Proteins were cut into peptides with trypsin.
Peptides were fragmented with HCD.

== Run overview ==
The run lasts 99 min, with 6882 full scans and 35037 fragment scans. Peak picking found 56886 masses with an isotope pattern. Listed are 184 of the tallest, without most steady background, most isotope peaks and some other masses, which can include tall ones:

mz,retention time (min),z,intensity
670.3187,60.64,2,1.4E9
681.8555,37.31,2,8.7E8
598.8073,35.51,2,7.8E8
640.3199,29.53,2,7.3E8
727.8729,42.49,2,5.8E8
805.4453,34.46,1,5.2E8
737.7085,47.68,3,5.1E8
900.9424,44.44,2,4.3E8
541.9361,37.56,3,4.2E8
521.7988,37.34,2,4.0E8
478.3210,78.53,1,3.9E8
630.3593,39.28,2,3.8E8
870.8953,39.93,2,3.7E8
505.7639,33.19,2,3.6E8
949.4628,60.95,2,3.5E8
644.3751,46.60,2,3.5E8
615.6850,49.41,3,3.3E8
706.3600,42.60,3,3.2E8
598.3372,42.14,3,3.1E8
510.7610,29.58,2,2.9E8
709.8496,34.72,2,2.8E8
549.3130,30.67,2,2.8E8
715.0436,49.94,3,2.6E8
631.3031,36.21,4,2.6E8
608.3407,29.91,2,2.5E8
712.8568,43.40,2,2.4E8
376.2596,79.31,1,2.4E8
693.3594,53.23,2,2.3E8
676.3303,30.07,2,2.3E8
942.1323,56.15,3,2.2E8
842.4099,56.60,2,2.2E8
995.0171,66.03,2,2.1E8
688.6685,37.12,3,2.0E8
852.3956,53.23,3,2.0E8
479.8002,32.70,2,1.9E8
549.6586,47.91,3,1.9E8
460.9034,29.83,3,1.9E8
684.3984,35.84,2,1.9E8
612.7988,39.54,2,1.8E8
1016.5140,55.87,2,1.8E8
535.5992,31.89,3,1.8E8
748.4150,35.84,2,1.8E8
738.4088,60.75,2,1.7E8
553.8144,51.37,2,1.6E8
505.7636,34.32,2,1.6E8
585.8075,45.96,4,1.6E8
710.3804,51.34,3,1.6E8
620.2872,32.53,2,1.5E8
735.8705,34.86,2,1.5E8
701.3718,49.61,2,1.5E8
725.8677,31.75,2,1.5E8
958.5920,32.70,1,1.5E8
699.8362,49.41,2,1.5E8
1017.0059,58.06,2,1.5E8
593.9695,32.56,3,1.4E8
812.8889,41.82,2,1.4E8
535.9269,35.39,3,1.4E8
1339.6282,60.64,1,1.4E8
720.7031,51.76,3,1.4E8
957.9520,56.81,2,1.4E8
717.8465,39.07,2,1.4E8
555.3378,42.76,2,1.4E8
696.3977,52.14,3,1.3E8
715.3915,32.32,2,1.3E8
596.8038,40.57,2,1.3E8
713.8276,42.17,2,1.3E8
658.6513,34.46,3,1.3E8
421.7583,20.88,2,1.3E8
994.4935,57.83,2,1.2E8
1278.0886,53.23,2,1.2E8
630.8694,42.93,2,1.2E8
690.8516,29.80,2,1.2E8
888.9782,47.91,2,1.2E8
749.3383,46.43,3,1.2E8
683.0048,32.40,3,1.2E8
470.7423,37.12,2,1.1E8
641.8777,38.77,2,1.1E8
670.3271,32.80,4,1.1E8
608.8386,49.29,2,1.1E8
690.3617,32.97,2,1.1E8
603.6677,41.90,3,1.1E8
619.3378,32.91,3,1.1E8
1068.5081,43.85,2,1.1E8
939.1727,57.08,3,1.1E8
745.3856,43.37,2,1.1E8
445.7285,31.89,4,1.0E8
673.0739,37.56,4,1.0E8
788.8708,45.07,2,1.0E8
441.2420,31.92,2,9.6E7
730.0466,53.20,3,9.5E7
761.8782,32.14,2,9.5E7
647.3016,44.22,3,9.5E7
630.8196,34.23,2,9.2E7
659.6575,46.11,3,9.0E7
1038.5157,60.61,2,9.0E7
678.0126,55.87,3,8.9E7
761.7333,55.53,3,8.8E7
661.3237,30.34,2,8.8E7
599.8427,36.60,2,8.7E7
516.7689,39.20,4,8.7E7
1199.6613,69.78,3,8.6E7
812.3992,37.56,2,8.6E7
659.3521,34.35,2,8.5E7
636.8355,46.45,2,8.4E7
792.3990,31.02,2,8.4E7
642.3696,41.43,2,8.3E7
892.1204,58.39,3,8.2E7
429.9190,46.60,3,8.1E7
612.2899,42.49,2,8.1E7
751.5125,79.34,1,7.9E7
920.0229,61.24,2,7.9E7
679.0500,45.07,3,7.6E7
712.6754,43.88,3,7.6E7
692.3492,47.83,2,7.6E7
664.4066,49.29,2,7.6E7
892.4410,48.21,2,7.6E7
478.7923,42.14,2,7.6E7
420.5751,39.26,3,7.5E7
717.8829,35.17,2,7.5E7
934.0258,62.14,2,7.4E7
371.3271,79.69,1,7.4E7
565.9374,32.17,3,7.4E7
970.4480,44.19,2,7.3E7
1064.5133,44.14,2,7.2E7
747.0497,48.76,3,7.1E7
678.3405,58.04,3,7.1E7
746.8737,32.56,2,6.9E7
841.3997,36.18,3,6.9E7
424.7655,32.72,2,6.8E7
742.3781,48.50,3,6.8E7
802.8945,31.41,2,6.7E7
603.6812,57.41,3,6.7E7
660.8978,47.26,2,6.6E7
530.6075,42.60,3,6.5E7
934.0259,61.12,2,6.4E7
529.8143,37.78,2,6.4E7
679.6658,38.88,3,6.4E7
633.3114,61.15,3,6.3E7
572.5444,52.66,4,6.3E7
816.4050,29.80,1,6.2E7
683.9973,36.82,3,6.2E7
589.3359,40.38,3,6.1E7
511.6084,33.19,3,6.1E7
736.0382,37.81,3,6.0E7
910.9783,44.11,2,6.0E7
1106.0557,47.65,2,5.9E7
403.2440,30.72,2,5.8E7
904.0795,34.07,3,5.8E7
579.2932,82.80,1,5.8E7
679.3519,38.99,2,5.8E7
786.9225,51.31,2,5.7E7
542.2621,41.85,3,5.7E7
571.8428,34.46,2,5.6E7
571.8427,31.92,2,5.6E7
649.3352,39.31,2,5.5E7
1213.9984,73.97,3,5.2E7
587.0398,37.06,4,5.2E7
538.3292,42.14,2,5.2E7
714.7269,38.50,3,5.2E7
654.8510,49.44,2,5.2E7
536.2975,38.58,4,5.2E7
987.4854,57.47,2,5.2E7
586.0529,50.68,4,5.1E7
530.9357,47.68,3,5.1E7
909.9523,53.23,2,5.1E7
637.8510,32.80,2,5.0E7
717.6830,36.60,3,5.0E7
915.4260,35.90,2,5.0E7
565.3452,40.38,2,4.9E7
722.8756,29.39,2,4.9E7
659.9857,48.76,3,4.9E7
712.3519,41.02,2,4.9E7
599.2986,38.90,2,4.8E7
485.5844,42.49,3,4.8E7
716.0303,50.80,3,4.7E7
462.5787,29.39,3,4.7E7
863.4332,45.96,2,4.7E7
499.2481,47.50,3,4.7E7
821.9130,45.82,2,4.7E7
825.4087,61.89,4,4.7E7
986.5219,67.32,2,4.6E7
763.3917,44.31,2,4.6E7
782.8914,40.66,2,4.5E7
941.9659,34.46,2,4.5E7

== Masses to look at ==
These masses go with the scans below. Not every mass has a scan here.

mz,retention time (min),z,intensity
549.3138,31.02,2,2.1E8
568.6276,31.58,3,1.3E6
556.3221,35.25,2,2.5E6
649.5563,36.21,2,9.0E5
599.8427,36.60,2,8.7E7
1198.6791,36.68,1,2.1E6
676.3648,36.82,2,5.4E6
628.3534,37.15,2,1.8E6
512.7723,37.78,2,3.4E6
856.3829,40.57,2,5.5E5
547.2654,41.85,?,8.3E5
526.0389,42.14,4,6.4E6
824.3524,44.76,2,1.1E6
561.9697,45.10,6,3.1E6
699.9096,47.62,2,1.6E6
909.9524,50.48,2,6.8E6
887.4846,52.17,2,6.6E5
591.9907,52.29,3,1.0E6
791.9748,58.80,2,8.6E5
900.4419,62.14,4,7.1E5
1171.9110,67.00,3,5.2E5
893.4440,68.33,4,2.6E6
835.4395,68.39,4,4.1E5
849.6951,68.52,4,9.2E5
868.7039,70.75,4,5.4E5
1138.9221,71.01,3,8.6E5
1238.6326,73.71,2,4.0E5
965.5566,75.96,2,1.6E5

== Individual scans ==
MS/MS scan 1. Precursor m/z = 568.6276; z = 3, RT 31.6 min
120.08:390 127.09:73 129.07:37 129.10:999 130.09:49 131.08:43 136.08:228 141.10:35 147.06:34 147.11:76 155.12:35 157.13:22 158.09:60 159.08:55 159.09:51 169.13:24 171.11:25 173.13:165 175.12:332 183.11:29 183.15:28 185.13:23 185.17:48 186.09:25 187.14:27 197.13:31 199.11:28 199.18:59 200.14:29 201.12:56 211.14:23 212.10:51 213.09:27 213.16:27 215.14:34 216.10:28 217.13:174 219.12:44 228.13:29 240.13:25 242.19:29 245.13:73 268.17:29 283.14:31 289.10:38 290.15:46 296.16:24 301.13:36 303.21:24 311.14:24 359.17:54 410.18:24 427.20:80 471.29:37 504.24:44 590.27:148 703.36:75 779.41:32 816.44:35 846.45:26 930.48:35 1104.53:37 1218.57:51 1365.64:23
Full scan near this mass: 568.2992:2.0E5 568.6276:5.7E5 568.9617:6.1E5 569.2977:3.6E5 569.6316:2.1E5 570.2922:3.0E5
Matches:
#1 LKPFNC[Propionamide]NLLYHDR: 0.90
Assignments: 120.08 is imm. F, 136.08 is imm. Y, 158.09 is y1-NH3, 175.12 is y1, 242.19 is b2, 290.15 is y2, 359.17 is PFN internal, 410.18 is y3-NH3, 427.20 is y3, 590.27 is y4, 703.36 is y5, 816.44 is y6, 930.48 is y7, 1104.53 is y8, 1218.57 is y9, 1365.64 is y10

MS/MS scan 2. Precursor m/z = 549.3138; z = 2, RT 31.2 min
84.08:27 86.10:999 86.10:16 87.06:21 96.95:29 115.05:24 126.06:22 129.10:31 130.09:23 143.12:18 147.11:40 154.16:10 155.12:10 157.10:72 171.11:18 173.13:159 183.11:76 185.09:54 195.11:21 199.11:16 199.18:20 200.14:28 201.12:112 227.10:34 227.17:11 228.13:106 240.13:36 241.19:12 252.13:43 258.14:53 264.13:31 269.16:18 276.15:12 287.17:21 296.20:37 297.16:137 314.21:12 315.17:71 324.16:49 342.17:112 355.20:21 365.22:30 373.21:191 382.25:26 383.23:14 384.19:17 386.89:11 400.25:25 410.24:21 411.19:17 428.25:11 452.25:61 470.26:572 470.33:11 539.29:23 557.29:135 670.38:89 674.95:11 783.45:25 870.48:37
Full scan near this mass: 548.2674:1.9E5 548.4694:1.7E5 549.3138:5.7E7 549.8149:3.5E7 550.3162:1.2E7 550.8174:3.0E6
Matches:
#1 GGLSIISPPEK: 0.99
Assignments: 84.08 is imm. K-NH3, 86.10 is imm. L/I, 87.06 is a2, 115.05 is b2, 129.10 is y1-H2O, 130.09 is y1-NH3, 143.12 is GL-CO internal, 147.11 is y1, 157.10 is SP-CO internal, 171.11 is GL internal, 173.13 is LS-CO internal, 183.11 is LS-H2O internal, 185.09 is SP internal, 195.11 is PP internal, 199.11 is PE-CO internal, 199.18 is II-CO internal, 200.14 is a3, 201.12 is LS internal, 227.10 is PE internal, 227.17 is II internal, 228.13 is b3, 258.14 is y2-H2O, 276.15 is y2, 287.17 is a4, 296.20 is LSI-H2O internal, 297.16 is b4-H2O, 314.21 is LSI internal, 315.17 is b4, 324.16 is PPE internal, 355.20 is y3-H2O, 373.21 is y3, 383.23 is y7-H2O 2+, 400.25 is a5, 410.24 is b5-H2O, 411.19 is SPPE internal, 428.25 is b5, 452.25 is y4-H2O, 470.26 is y4, 539.29 is y5-H2O, 557.29 is y5, 670.38 is y6

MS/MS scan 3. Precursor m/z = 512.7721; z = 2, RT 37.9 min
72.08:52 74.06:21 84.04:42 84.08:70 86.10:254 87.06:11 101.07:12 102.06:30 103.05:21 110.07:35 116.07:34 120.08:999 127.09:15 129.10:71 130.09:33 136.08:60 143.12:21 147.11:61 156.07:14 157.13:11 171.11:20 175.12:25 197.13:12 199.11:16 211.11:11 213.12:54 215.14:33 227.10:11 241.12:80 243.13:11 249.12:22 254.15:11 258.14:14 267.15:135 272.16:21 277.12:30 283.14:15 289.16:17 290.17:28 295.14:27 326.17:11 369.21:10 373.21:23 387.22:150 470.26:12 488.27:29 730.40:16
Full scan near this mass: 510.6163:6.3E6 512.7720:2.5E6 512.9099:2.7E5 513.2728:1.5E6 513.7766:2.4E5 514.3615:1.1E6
Matches:
#1 FFELTPE[Methyl]K: 0.45
#2 FFEITPE[Methyl]K: 0.45
These differ only by I and L, which have the same mass.
Assignments under the best match: 74.06 is imm. T, 84.04 is imm. E-H2O, 84.08 is imm. K-NH3, 86.10 is imm. L/I, 102.06 is imm. E, 120.08 is imm. F, 129.10 is y1-H2O, 130.09 is y1-NH3, 147.11 is y1, 171.11 is TP-CO internal, 197.13 is LT-H2O internal, 199.11 is TP internal, 213.12 is PE[Methyl]-CO internal, 215.14 is LT internal, 241.12 is PE[Methyl] internal, 243.13 is EL internal, 249.12 is FE-CO internal, 267.15 is a2, 272.16 is y2-H2O, 277.12 is FE internal, 290.17 is y2, 295.14 is b2, 369.21 is y3-H2O, 387.22 is y3, 470.26 is y4-H2O, 488.27 is y4, 730.40 is y6

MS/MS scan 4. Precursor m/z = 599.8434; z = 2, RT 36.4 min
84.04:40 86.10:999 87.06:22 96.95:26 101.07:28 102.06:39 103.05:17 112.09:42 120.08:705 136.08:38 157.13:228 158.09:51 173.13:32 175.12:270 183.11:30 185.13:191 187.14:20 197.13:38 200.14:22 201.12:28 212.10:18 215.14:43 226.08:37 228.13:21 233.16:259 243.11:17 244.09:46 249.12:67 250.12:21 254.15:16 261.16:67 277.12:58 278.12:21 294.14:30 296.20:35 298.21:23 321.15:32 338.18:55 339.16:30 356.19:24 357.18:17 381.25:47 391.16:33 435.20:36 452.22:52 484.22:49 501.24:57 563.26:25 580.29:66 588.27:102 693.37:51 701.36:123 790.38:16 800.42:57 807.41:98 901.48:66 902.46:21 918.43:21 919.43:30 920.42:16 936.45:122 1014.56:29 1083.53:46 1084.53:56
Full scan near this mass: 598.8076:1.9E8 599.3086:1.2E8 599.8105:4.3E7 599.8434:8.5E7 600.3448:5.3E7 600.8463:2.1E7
Matches:
#1 AILTVLSPNDR: 0.99
Assignments: 86.10 is imm. L/I, 87.06 is imm. N, 112.09 is imm. R-NH3, 157.13 is a2, 158.09 is y1-NH3, 173.13 is TV-CO internal, 175.12 is y1, 183.11 is TV-H2O internal, 185.13 is b2, 187.14 is LT-CO internal, 197.13 is LT-H2O internal, 201.12 is TV internal, 212.10 is PN internal, 215.14 is LT internal, 298.21 is b3, 381.25 is b4-H2O, 484.22 is y4-NH3, 501.24 is y4, 588.27 is y5, 701.36 is y6, 800.42 is y7, 901.48 is y8, 1014.56 is y9
Probable co-eluting peptide: IFENLQNYR/2 at m/z 598.81, with 261.16 is b2, 338.18 is y2, 452.22 is y3, 580.29 is y4, 693.37 is y5, 807.41 is y6, 936.45 is y7, 1083.53 is y8

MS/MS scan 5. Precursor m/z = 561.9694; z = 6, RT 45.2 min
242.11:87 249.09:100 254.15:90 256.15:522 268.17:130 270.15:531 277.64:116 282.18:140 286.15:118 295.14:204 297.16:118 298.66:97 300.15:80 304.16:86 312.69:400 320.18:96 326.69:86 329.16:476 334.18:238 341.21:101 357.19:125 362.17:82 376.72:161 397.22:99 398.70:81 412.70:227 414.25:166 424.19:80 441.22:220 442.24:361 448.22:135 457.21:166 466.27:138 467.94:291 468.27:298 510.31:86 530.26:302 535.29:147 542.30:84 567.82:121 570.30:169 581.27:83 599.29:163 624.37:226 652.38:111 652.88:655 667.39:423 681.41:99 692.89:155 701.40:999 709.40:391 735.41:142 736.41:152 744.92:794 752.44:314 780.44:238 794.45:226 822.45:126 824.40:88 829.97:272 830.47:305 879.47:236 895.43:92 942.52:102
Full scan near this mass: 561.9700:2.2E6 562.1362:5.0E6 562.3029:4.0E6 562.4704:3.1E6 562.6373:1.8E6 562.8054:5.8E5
Matches: unknown

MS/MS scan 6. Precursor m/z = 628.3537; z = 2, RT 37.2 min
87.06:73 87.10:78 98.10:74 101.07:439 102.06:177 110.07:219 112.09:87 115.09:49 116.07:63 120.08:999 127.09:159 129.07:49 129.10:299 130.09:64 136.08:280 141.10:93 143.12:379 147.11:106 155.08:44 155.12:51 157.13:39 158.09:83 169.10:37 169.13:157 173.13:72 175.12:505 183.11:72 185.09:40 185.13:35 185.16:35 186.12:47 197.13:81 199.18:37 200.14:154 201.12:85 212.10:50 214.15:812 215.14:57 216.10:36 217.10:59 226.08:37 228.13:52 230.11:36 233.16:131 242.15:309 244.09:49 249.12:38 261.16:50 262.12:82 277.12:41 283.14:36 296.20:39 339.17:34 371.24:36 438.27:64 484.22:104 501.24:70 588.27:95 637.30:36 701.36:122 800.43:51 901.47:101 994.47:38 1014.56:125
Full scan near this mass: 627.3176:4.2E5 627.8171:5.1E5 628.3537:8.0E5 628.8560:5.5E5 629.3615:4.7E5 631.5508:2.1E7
Compared with scan 4, the neutral mass is about 57.02 Da heavier. Shared peaks include that scan's y1, y4, y5, y6, y7, y8 and y9. Moved by the same mass: scan 4's b2 to 242.15.
Matches:
#1 [Carbamidomethyl]-AILTVLSPNDR: 0.85
#2 something else: 0.15
Assignments: 87.06 is imm. N, 101.07 is a1, 112.09 is imm. R-NH3, 129.07 is b1, 158.09 is y1-NH3, 175.12 is y1, 214.15 is a2, 242.15 is b2, 438.27 is b4-H2O, 484.22 is y4-NH3, 501.24 is y4, 588.27 is y5, 701.36 is y6, 800.43 is y7, 901.47 is y8, 1014.56 is y9

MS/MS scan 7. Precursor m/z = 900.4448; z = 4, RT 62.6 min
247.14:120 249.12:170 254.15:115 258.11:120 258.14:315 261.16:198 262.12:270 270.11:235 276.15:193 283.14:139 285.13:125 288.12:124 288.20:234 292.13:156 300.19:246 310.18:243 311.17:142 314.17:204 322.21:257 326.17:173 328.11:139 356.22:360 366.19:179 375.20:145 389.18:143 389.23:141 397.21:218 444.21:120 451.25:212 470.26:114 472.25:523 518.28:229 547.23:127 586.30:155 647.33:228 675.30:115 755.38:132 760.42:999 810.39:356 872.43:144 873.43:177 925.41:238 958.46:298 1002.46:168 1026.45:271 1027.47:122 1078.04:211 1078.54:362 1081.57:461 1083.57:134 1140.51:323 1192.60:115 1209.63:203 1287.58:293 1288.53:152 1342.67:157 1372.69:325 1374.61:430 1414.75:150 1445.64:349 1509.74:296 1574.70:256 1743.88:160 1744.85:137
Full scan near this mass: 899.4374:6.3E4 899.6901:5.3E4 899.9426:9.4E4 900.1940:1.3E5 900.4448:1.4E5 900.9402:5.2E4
Matches:
#1 SLVFTSDYAGISAEPISNPHHYQPYGEIFTVR selected as M+3: 0.55
#2 SLVFTSDYAGISAEPISN[Deamidated]PHHYQPYGEIFTVR selected as M+2: 0.05
#3 something else: 0.40
The extra dalton could be deamidation or an isotope peak.
Assignments under the best match: 300.19 is b3, 755.38 is y12 2+, 872.43 is y14 2+, 1078.04 is y18 2+, 1078.54 is y18 2+ M+1, 1081.57 is y9, 1192.60 is y10-NH3, 1209.63 is y10, 1372.69 is y11, 1509.74 is y12, 1743.88 is y14

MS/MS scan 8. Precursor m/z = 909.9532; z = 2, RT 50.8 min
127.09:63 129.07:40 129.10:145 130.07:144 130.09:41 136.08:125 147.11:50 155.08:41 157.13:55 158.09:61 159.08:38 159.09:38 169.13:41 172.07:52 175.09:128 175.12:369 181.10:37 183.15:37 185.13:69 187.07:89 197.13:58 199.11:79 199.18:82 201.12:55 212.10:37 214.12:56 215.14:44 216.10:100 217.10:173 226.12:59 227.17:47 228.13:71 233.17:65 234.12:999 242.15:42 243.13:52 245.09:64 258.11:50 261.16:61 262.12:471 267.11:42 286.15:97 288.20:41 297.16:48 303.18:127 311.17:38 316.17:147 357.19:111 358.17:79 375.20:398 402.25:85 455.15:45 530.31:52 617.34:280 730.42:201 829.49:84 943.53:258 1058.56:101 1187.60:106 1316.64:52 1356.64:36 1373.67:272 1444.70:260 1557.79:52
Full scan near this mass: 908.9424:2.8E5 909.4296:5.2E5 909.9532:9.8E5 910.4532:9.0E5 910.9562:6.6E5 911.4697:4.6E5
Matches:
#1 NFLAGEEDNVISQVQR: 0.99
Assignments: 129.07 is AG internal, 157.13 is LA-CO internal, 158.09 is y1-NH3, 159.08 is GE-CO internal, 175.12 is y1, 185.13 is LA internal, 187.07 is GE internal, 201.12 is IS internal, 214.12 is NV internal, 216.10 is SQ internal, 228.13 is QV internal, 233.17 is FL-CO internal, 234.12 is a2, 242.15 is LAG internal, 245.09 is b2-NH3, 258.11 is AGE internal, 261.16 is FL internal, 262.12 is b2, 286.15 is y2-NH3, 303.18 is y2, 357.19 is b3-H2O, 358.17 is b3-NH3, 375.20 is b3, 402.25 is y3, 530.31 is y4, 617.34 is y5, 730.42 is y6, 829.49 is y7, 943.53 is y8, 1058.56 is y9, 1187.60 is y10, 1316.64 is y11, 1356.64 is y12-NH3, 1373.67 is y12, 1444.70 is y13, 1557.79 is y14

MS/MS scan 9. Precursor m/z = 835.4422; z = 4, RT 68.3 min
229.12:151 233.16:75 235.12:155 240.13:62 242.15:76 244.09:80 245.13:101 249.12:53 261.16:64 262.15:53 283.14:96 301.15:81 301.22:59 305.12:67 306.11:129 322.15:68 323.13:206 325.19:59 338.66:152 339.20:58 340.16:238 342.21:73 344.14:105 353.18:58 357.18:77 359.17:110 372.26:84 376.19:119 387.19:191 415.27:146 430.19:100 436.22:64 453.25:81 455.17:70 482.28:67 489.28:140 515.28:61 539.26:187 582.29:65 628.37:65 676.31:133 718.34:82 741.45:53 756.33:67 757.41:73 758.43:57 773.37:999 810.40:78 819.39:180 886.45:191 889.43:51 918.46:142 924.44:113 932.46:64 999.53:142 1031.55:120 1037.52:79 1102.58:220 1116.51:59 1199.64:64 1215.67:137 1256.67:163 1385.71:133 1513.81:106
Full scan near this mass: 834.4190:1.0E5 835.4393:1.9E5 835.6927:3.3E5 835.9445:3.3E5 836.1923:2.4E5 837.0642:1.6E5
Matches:
#1 NPQLQDLDIFVNSVEIKEGSLLLPHYNSR: 0.50
#2 NPQLQDLDIFVNSVEIKEGSILLPHYNSR: 0.50
These differ only by I and L, which have the same mass.
Assignments under the best match: 229.12 is DL internal, 233.16 is IF-CO internal, 235.12 is PH internal, 242.15 is QL internal, 244.09 is QD internal, 245.13 is y2-NH3, 261.16 is IF internal, 262.15 is y2, 322.15 is b3-H2O, 323.13 is b3-NH3, 338.66 is y5 2+, 339.20 is PQL internal, 340.16 is b3, 344.14 is DLD internal, 357.18 is LQD internal, 359.17 is y3-NH3, 376.19 is y3, 387.19 is y6 2+, 430.19 is NSVE internal, 436.22 is b4-NH3, 453.25 is b4, 539.26 is y4, 582.29 is PQLQD internal, 676.31 is y5, 756.33 is y6-NH3, 757.41 is y13 2+, 773.37 is y6, 886.45 is y7, 924.44 is b8, 999.53 is y8, 1037.52 is b9, 1199.64 is y10, 1256.67 is y11, 1385.71 is y12, 1513.81 is y13

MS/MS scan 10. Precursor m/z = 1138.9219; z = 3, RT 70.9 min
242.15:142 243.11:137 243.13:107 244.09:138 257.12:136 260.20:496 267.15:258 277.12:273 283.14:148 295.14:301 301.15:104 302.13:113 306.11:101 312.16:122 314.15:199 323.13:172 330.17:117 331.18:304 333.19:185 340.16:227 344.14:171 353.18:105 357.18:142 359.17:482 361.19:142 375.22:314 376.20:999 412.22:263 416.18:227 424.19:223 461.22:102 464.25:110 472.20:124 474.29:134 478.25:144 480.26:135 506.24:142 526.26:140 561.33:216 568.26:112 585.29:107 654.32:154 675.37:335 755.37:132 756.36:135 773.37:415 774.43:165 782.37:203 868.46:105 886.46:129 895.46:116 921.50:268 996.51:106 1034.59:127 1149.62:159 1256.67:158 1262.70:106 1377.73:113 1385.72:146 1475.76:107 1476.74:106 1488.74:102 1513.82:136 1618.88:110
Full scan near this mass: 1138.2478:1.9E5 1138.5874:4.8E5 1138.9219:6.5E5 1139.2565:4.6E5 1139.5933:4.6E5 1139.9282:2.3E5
Matches:
#1 NPQLQDLDIFVNYVEIKEGSLLLPHYNSR: 0.90
Assignments: 323.13 is b3-NH3, 340.16 is b3, 344.14 is DLD internal, 357.18 is LQD internal, 359.17 is y3-NH3, 361.19 is FVN internal, 376.20 is y3, 472.20 is QDLD internal, 755.37 is y6-H2O, 756.36 is y6-NH3, 773.37 is y6, 868.46 is y7-H2O, 886.46 is y7, 1256.67 is y11, 1385.72 is y12, 1513.82 is y13

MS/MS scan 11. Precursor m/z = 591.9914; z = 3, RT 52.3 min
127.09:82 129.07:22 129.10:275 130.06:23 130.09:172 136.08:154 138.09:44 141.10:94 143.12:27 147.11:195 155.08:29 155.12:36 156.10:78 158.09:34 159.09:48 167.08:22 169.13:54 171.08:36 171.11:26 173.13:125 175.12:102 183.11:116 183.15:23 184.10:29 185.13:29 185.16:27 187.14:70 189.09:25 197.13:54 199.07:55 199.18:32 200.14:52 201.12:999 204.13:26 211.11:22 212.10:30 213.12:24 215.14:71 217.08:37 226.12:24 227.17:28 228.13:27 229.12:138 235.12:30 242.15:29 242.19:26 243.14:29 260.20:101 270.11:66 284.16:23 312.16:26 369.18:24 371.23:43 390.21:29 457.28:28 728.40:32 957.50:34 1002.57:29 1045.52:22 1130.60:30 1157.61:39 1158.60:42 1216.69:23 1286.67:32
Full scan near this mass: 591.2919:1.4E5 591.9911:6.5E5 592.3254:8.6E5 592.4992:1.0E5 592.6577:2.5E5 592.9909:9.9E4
Matches:
#1 DLESLTLDRETLQLK: 0.90
Assignments: 129.10 is y1-H2O, 130.09 is y1-NH3, 147.11 is y1, 201.12 is a2, 211.11 is b2-H2O, 229.12 is b2, 242.19 is y2-H2O, 260.20 is y2, 371.23 is y3-NH3, 1002.57 is y8, 1216.69 is y10

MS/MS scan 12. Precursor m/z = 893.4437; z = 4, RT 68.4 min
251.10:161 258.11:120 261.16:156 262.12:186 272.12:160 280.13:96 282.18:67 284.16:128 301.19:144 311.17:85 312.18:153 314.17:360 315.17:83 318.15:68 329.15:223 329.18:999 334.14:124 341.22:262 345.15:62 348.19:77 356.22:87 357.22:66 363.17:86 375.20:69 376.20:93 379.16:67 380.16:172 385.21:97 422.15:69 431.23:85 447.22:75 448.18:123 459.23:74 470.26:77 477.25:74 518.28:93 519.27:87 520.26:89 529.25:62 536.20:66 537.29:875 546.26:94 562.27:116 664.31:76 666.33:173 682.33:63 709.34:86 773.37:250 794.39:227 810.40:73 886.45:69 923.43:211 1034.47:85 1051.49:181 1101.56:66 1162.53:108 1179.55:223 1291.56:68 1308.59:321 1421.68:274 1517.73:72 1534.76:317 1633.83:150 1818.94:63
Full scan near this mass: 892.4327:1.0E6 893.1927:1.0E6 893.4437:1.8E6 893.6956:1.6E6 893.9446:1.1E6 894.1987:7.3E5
Matches:
#1 NILEAAFNTNYEEIEK[Carboxymethyl]VLLEQQEQEPQHR: 0.30
#2 something else: 0.70
Assignments: 272.12 is EAA internal, 312.18 is y2, 314.17 is LEA internal, 341.22 is b3, 345.15 is FNT-H2O internal, 356.22 is ILE internal, 363.17 is FNT internal, 379.16 is TNY internal, 385.21 is LEAA internal, 422.15 is YEE internal, 470.26 is b4, 520.26 is y4-NH3, 536.20 is NYEE internal, 537.29 is y4, 666.33 is y5, 794.39 is y6, 923.43 is y7, 1034.47 is y8-NH3, 1051.49 is y8, 1162.53 is y9-NH3, 1179.55 is y9, 1291.56 is y10-NH3, 1308.59 is y10, 1421.68 is y11, 1517.73 is b25 2+, 1534.76 is y12, 1633.83 is y13

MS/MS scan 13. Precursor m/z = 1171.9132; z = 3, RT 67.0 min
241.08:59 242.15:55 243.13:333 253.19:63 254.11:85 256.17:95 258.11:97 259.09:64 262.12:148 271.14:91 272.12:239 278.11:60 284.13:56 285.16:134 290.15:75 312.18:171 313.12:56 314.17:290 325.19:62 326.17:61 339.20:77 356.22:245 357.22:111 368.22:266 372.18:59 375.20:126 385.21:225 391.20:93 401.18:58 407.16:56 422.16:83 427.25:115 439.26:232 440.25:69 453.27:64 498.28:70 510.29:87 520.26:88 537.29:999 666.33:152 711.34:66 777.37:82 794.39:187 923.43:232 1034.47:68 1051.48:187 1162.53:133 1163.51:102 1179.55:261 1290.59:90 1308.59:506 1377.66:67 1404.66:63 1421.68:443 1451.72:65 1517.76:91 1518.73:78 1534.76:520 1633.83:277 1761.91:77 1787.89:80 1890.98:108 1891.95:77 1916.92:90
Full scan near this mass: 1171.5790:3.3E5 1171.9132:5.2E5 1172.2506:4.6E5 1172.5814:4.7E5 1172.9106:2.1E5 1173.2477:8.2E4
Matches:
#1 NILEAAFNTNYEEIEKVLLEQQEQEPQHR selected as M+1: 0.60
#2 N[Deamidated]ILEAAFNTNYEEIEKVLLEQQEQEPQHR: 0.15
#3 NILEAAFN[Deamidated]TNYEEIEKVLLEQQEQEPQHR: 0.05
#4 something else: 0.20
Assignments under the best match: 241.08 is EE-H2O internal, 243.13 is LE internal, 254.11 is EAA-H2O internal, 258.11 is EQ internal, 259.09 is EE internal, 262.12 is FN internal, 272.12 is EAA internal, 278.11 is NY internal, 290.15 is AAF internal, 312.18 is y2, 314.17 is LEA internal, 356.22 is ILE internal, 372.18 is EEI internal, 385.21 is LEAA internal, 407.16 is NYE internal, 422.16 is YEE internal, 427.25 is ILEA internal, 520.26 is y4-NH3, 537.29 is y4, 666.33 is y5, 711.34 is y11 2+, 777.37 is y6-NH3, 794.39 is y6, 923.43 is y7, 1034.47 is y8-NH3, 1051.48 is y8, 1162.53 is y9-NH3, 1179.55 is y9, 1290.59 is y10-H2O, 1308.59 is y10, 1377.66 is y22 2+, 1404.66 is y11-NH3, 1421.68 is y11, 1534.76 is y12, 1633.83 is y13, 1761.91 is y14, 1890.98 is y15

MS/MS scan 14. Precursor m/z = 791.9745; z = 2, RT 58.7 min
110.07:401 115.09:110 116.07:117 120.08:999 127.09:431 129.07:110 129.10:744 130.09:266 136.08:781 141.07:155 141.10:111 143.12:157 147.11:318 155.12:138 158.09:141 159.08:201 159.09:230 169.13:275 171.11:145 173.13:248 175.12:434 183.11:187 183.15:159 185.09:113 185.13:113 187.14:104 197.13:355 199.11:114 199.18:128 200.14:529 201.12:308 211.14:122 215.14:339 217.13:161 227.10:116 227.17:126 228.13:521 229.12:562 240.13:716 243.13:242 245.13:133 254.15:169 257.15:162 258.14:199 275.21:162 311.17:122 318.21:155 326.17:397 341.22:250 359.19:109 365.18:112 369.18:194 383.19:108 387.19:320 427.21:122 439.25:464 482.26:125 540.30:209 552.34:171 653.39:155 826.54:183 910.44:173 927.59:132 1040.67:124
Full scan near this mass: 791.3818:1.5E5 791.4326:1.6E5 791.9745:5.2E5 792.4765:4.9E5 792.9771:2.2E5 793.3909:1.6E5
Matches: not identified

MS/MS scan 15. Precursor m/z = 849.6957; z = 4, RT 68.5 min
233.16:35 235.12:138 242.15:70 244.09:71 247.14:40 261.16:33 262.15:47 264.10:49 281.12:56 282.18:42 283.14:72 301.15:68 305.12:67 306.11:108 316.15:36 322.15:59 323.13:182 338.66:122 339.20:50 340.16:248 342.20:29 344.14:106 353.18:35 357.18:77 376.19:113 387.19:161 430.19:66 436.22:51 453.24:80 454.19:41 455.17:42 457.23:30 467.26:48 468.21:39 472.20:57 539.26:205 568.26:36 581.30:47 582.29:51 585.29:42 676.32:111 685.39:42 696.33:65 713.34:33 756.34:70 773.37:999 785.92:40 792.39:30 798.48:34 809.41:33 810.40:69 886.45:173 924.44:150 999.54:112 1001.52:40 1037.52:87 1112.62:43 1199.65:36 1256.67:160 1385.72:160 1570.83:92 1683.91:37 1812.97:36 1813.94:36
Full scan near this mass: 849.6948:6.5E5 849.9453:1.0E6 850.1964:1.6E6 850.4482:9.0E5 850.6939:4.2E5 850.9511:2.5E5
Matches:
#1 NPQLQDLDIFVNSVEIK[Carbamidomethyl]EGSLLLPHYNSR: 0.45
#2 NPQLQDLDIFVNSVEIK[Carbamidomethyl]EGSILLPHYNSR: 0.45
These differ only by I and L, which have the same mass.
Assignments under the best match: 233.16 is IF-CO internal, 235.12 is PH internal, 242.15 is QL internal, 244.09 is QD internal, 247.14 is FV internal, 261.16 is IF internal, 262.15 is y2, 283.14 is VNS-H2O internal, 301.15 is VNS internal, 316.15 is SVE internal, 322.15 is b3-H2O, 323.13 is b3-NH3, 338.66 is y5 2+, 339.20 is PQL internal, 340.16 is b3, 342.20 is LDI internal, 344.14 is DLD internal, 357.18 is LQD internal, 376.19 is y3, 387.19 is y6 2+, 430.19 is NSVE internal, 436.22 is b4-NH3, 453.24 is b4, 472.20 is QDLD internal, 539.26 is y4, 581.30 is b5, 676.32 is y5, 696.33 is b6, 756.34 is y6-NH3, 773.37 is y6, 785.92 is y13 2+, 792.39 is b7-NH3, 809.41 is b7, 886.45 is y7, 924.44 is b8, 999.54 is y8, 1037.52 is b9, 1112.62 is y9, 1199.65 is y10, 1256.67 is y11, 1385.72 is y12, 1570.83 is y13, 1683.91 is y14, 1812.97 is y15

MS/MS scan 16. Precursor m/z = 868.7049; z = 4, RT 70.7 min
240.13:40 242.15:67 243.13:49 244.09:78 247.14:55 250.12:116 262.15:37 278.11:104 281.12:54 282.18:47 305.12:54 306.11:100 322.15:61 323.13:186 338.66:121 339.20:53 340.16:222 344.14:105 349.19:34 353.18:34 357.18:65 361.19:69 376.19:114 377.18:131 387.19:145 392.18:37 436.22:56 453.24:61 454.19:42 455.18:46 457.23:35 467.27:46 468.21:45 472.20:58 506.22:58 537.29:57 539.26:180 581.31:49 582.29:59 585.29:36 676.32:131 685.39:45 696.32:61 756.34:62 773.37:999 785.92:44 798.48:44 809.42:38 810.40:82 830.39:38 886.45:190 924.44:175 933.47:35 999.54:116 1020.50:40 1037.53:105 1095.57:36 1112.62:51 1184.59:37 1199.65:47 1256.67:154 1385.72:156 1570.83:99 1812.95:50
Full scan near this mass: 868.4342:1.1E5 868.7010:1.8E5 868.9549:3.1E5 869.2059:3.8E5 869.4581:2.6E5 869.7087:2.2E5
Relative to scan 10, this peptide measures about 57.05 Da heavier. The peaks in common include scan 10's b3, y3, y6, y7, y11 and y12.
Matches:
#1 NPQLQDLDIFVNYVEIK[Carbamidomethyl]EGSLLLPHYNSR: 0.90
Assignments: 242.15 is QL internal, 244.09 is QD internal, 247.14 is FV internal, 250.12 is NY-CO internal, 262.15 is y2, 278.11 is NY internal, 322.15 is b3-H2O, 323.13 is b3-NH3, 338.66 is y5 2+, 339.20 is PQL internal, 340.16 is b3, 344.14 is DLD internal, 357.18 is LQD internal, 361.19 is FVN internal, 376.19 is y3, 377.18 is VNY internal, 387.19 is y6 2+, 392.18 is YVE internal, 436.22 is b4-NH3, 453.24 is b4, 457.23 is DLDI internal, 472.20 is QDLD internal, 506.22 is NYVE internal, 539.26 is y4, 581.31 is b5, 676.32 is y5, 696.32 is b6, 756.34 is y6-NH3, 773.37 is y6, 785.92 is y13 2+, 809.42 is b7, 886.45 is y7, 924.44 is b8, 999.54 is y8, 1020.50 is b9-NH3, 1037.53 is b9, 1112.62 is y9, 1184.59 is b10, 1199.65 is y10, 1256.67 is y11, 1385.72 is y12, 1570.83 is y13, 1812.95 is y15

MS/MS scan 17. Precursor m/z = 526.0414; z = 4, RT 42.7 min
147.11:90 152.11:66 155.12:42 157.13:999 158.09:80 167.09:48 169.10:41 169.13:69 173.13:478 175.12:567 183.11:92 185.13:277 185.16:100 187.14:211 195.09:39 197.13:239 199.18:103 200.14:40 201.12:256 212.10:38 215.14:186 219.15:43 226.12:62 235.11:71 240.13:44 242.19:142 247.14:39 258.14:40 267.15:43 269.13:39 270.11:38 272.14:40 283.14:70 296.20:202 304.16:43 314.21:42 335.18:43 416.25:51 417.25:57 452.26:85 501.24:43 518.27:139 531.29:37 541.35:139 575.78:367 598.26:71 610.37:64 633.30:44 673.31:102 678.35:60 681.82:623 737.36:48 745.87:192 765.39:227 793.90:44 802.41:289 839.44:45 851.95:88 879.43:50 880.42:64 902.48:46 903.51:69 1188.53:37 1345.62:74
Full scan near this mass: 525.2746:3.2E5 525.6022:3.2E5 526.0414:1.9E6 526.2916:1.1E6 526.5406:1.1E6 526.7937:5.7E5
Matches:
#1 AILTVLKPDDRNSFNLER: 0.99
Assignments: 157.13 is a2, 158.09 is y1-NH3, 173.13 is TV-CO internal, 175.12 is y1, 183.11 is TV-H2O internal, 185.13 is b2, 187.14 is LT-CO internal, 197.13 is LT-H2O internal, 201.12 is TV internal, 215.14 is LT internal, 235.11 is SF internal, 242.19 is LK internal, 272.14 is DR internal, 296.20 is LTV-H2O internal, 304.16 is y2, 314.21 is LTV internal, 417.25 is y3, 518.27 is y8 2+, 531.29 is y4, 575.78 is y9 2+, 598.26 is PDDRN internal, 633.30 is y10 2+, 673.31 is y11-NH3 2+, 678.35 is y5, 681.82 is y11 2+, 737.36 is y12-NH3 2+, 745.87 is y12 2+, 765.39 is y6, 793.90 is y13-NH3 2+, 802.41 is y13 2+, 851.95 is y14 2+, 879.43 is y7, 902.48 is y15 2+, 1345.62 is y11-NH3

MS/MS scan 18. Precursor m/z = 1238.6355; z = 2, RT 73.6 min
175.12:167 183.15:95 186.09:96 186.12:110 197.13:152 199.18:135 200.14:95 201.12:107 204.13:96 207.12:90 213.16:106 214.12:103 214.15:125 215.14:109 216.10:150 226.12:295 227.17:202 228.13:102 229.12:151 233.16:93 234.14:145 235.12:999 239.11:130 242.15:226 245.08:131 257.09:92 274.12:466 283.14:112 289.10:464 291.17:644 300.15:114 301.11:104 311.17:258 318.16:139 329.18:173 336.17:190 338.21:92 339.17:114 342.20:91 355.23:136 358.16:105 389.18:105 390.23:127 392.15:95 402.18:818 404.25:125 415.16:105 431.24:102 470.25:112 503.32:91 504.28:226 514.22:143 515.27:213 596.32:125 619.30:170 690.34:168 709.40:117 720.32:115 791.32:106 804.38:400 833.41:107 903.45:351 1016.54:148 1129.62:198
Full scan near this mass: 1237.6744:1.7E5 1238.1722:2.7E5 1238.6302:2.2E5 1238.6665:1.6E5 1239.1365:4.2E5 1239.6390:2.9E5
Matches:
#1 LC[Carbamidomethyl]QLLDEFSQILIVNADNVGSK: 0.90
Assignments: 234.14 is y2, 274.12 is b2, 291.17 is y3, 301.11 is NAD internal, 311.17 is SQI-H2O internal, 329.18 is SQI internal, 342.20 is LLD internal, 355.23 is QLL internal, 390.23 is y4, 392.15 is DEF internal, 402.18 is b3, 415.16 is NADN internal, 504.28 is y5, 515.27 is b4, 619.30 is y6, 690.34 is y7, 804.38 is y8, 903.45 is y9, 1016.54 is y10, 1129.62 is y11

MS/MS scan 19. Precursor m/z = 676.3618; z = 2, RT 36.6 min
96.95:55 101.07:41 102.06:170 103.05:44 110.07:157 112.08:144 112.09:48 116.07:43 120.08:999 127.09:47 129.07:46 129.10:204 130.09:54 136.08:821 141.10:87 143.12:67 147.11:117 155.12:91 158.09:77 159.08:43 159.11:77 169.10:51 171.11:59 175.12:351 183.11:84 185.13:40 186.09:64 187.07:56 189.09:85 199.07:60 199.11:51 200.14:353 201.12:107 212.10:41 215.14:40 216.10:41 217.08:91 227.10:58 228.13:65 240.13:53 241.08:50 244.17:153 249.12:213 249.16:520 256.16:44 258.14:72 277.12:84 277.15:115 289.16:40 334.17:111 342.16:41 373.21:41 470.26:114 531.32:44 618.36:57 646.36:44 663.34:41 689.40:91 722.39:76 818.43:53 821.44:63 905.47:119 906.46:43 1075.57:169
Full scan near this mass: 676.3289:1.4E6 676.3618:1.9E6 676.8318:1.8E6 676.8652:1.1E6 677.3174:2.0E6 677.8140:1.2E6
Matches:
#1 YIGLSEASAATIR: 0.99
Assignments: 102.06 is imm. E, 112.09 is imm. R-NH3, 136.08 is imm. Y, 158.09 is y1-NH3, 175.12 is y1, 240.13 is GLS-H2O internal, 249.16 is a2, 258.14 is GLS internal, 277.15 is b2, 334.17 is b3, 531.32 is y5, 618.36 is y6, 663.34 is b6, 689.40 is y7, 818.43 is y8, 905.47 is y9, 1075.57 is y11

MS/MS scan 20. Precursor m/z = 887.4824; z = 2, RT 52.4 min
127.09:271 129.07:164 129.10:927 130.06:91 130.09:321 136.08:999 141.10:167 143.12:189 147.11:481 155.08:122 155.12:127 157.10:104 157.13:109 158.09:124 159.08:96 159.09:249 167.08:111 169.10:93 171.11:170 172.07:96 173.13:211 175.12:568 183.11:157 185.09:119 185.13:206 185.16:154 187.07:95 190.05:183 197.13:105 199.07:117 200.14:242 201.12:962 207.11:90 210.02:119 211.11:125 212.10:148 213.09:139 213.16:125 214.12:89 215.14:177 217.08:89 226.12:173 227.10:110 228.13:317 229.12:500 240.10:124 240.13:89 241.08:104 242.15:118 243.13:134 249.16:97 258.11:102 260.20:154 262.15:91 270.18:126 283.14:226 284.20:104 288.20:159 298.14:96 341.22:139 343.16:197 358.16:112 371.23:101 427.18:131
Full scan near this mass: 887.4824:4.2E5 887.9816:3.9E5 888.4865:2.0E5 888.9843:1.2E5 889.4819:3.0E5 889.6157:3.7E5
Same neutral mass as scan 11, in a different charge state and at about the same time. Shared peaks include that scan's b2, y1 and y2.
Matches:
#1 DLESLTLDRETLQLK: 0.90
Assignments: 129.10 is y1-H2O, 130.09 is y1-NH3, 147.11 is y1, 201.12 is a2, 211.11 is b2-H2O, 229.12 is b2, 260.20 is y2, 358.16 is b3, 371.23 is y3-NH3, 427.18 is b4-H2O

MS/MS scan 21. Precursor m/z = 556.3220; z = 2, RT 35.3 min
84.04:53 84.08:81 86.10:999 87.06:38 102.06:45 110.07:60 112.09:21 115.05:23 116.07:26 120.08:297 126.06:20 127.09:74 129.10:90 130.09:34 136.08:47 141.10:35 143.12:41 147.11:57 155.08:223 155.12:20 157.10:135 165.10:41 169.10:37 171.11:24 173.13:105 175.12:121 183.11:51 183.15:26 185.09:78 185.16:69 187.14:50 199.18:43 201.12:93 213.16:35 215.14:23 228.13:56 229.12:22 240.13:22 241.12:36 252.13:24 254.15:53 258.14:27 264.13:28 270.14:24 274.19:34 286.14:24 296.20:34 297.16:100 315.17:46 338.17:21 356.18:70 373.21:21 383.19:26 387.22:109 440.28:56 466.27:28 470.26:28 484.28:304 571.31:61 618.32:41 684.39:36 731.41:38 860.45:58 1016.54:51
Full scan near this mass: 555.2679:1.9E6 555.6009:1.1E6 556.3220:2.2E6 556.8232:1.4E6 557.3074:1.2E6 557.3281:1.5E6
Compared with scan 2, this peptide measures about 14.02 Da heavier. The peaks in common include that scan's b2, b3, b4 and y1. Moved by the same mass: that scan's y3 to 387.22, y4 to 484.28, y5 to 571.31, y6 to 684.39.
Matches:
#1 GGLSIISPPE[Methyl]K: 0.75
#2 something else: 0.25
Assignments: 84.08 is imm. K-NH3, 86.10 is imm. L/I, 87.06 is a2, 115.05 is b2, 129.10 is y1-H2O, 130.09 is y1-NH3, 143.12 is GL-CO internal, 147.11 is y1, 157.10 is SP-CO internal, 171.11 is GL internal, 173.13 is LS-CO internal, 183.11 is LS-H2O internal, 185.09 is SP internal, 201.12 is LS internal, 228.13 is b3, 240.13 is GLS-H2O internal, 241.12 is PE[Methyl] internal, 258.14 is GLS internal, 297.16 is b4-H2O, 315.17 is b4, 338.17 is PPE[Methyl] internal, 387.22 is y3, 466.27 is y4-H2O, 484.28 is y4, 571.31 is y5, 684.39 is y6

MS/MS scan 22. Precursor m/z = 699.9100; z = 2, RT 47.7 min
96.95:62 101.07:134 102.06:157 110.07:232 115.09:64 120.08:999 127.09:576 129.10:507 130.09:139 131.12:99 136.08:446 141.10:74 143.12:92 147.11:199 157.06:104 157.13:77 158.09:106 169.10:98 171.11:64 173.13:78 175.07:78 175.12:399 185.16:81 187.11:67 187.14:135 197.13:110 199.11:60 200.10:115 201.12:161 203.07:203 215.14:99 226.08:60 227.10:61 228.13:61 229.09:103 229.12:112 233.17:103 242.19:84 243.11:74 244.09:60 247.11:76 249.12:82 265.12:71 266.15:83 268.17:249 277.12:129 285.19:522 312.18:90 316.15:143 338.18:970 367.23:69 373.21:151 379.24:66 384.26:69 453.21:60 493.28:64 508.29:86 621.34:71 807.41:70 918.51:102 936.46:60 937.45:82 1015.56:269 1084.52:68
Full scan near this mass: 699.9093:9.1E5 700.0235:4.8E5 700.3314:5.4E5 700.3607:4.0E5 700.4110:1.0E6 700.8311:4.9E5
Matches:
#1 LK[Carbamyl]VPPALNQFTK: 0.35
#2 something else: 0.65
Assignments: 101.07 is imm. Q, 120.08 is imm. F, 129.10 is y1-H2O, 130.09 is y1-NH3, 147.11 is y1, 266.15 is PPA internal, 268.17 is b2-NH3, 285.19 is b2, 367.23 is b3-NH3, 379.24 is PPAL internal, 384.26 is b3, 493.28 is PPALN internal, 508.29 is y9 2+, 621.34 is PPALNQ internal, 918.51 is y8, 1015.56 is y9

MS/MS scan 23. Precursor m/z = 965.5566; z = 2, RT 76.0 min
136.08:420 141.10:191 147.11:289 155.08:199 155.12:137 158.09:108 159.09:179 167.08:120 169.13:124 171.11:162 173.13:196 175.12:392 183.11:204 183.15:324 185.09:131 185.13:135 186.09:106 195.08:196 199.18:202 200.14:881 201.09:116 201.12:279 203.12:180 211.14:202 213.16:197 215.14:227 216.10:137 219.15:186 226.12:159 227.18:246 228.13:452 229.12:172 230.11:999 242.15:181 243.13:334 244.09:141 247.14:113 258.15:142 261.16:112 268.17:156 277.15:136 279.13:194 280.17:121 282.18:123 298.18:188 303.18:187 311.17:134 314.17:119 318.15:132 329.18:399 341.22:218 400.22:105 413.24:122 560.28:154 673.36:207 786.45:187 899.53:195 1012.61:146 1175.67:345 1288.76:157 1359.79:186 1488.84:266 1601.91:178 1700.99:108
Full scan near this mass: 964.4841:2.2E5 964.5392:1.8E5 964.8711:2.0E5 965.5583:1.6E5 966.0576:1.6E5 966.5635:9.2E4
Matches:
#1 TQVLEAIYLILLQEAGR: 0.99
Assignments: 136.08 is imm. Y, 158.09 is y1-NH3, 175.12 is y1, 230.11 is b2, 303.18 is y3, 311.17 is b3-H2O, 314.17 is LEA internal, 329.18 is b3, 341.22 is QVL internal, 413.24 is VLEA internal, 560.28 is y5, 673.36 is y6, 786.45 is y7, 899.53 is y8, 1012.61 is y9, 1175.67 is y10, 1288.76 is y11, 1359.79 is y12, 1488.84 is y13, 1601.91 is y14, 1700.99 is y15

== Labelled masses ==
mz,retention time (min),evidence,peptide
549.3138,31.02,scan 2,GGLSIISPPEK
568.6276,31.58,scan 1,LKPFNC[Propionamide]NLLYHDR
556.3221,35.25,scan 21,GGLSIISPPE[Methyl]K (uncertain)
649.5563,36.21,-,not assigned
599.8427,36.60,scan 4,AILTVLSPNDR
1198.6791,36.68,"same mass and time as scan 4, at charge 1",AILTVLSPNDR
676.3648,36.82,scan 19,YIGLSEASAATIR
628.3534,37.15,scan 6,[Carbamidomethyl]-AILTVLSPNDR
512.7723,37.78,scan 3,FFELTPE[Methyl]K (I or L uncertain)
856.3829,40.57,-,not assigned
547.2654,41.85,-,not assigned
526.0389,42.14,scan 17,AILTVLKPDDRNSFNLER
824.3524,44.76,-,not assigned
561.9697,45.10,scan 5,not assigned
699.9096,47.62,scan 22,LK[Carbamyl]VPPALNQFTK (only a guess)
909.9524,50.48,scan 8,NFLAGEEDNVISQVQR
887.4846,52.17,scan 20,DLESLTLDRETLQLK
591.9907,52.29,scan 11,DLESLTLDRETLQLK
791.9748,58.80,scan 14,not assigned
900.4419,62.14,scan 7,SLVFTSDYAGISAEPISNPHHYQPYGEIFTVR selected as M+3 (uncertain)
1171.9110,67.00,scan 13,NILEAAFNTNYEEIEKVLLEQQEQEPQHR selected as M+1 (uncertain)
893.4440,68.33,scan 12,NILEAAFNTNYEEIEK[Carboxymethyl]VLLEQQEQEPQHR (only a guess)
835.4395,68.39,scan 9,NPQLQDLDIFVNSVEIKEGSLLLPHYNSR (I or L uncertain)
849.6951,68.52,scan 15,NPQLQDLDIFVNSVEIK[Carbamidomethyl]EGSLLLPHYNSR (I or L uncertain)
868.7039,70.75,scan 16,NPQLQDLDIFVNYVEIK[Carbamidomethyl]EGSLLLPHYNSR
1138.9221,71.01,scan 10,NPQLQDLDIFVNYVEIKEGSLLLPHYNSR
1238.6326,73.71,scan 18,LC[Carbamidomethyl]QLLDEFSQILIVNADNVGSK
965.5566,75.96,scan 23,TQVLEAIYLILLQEAGR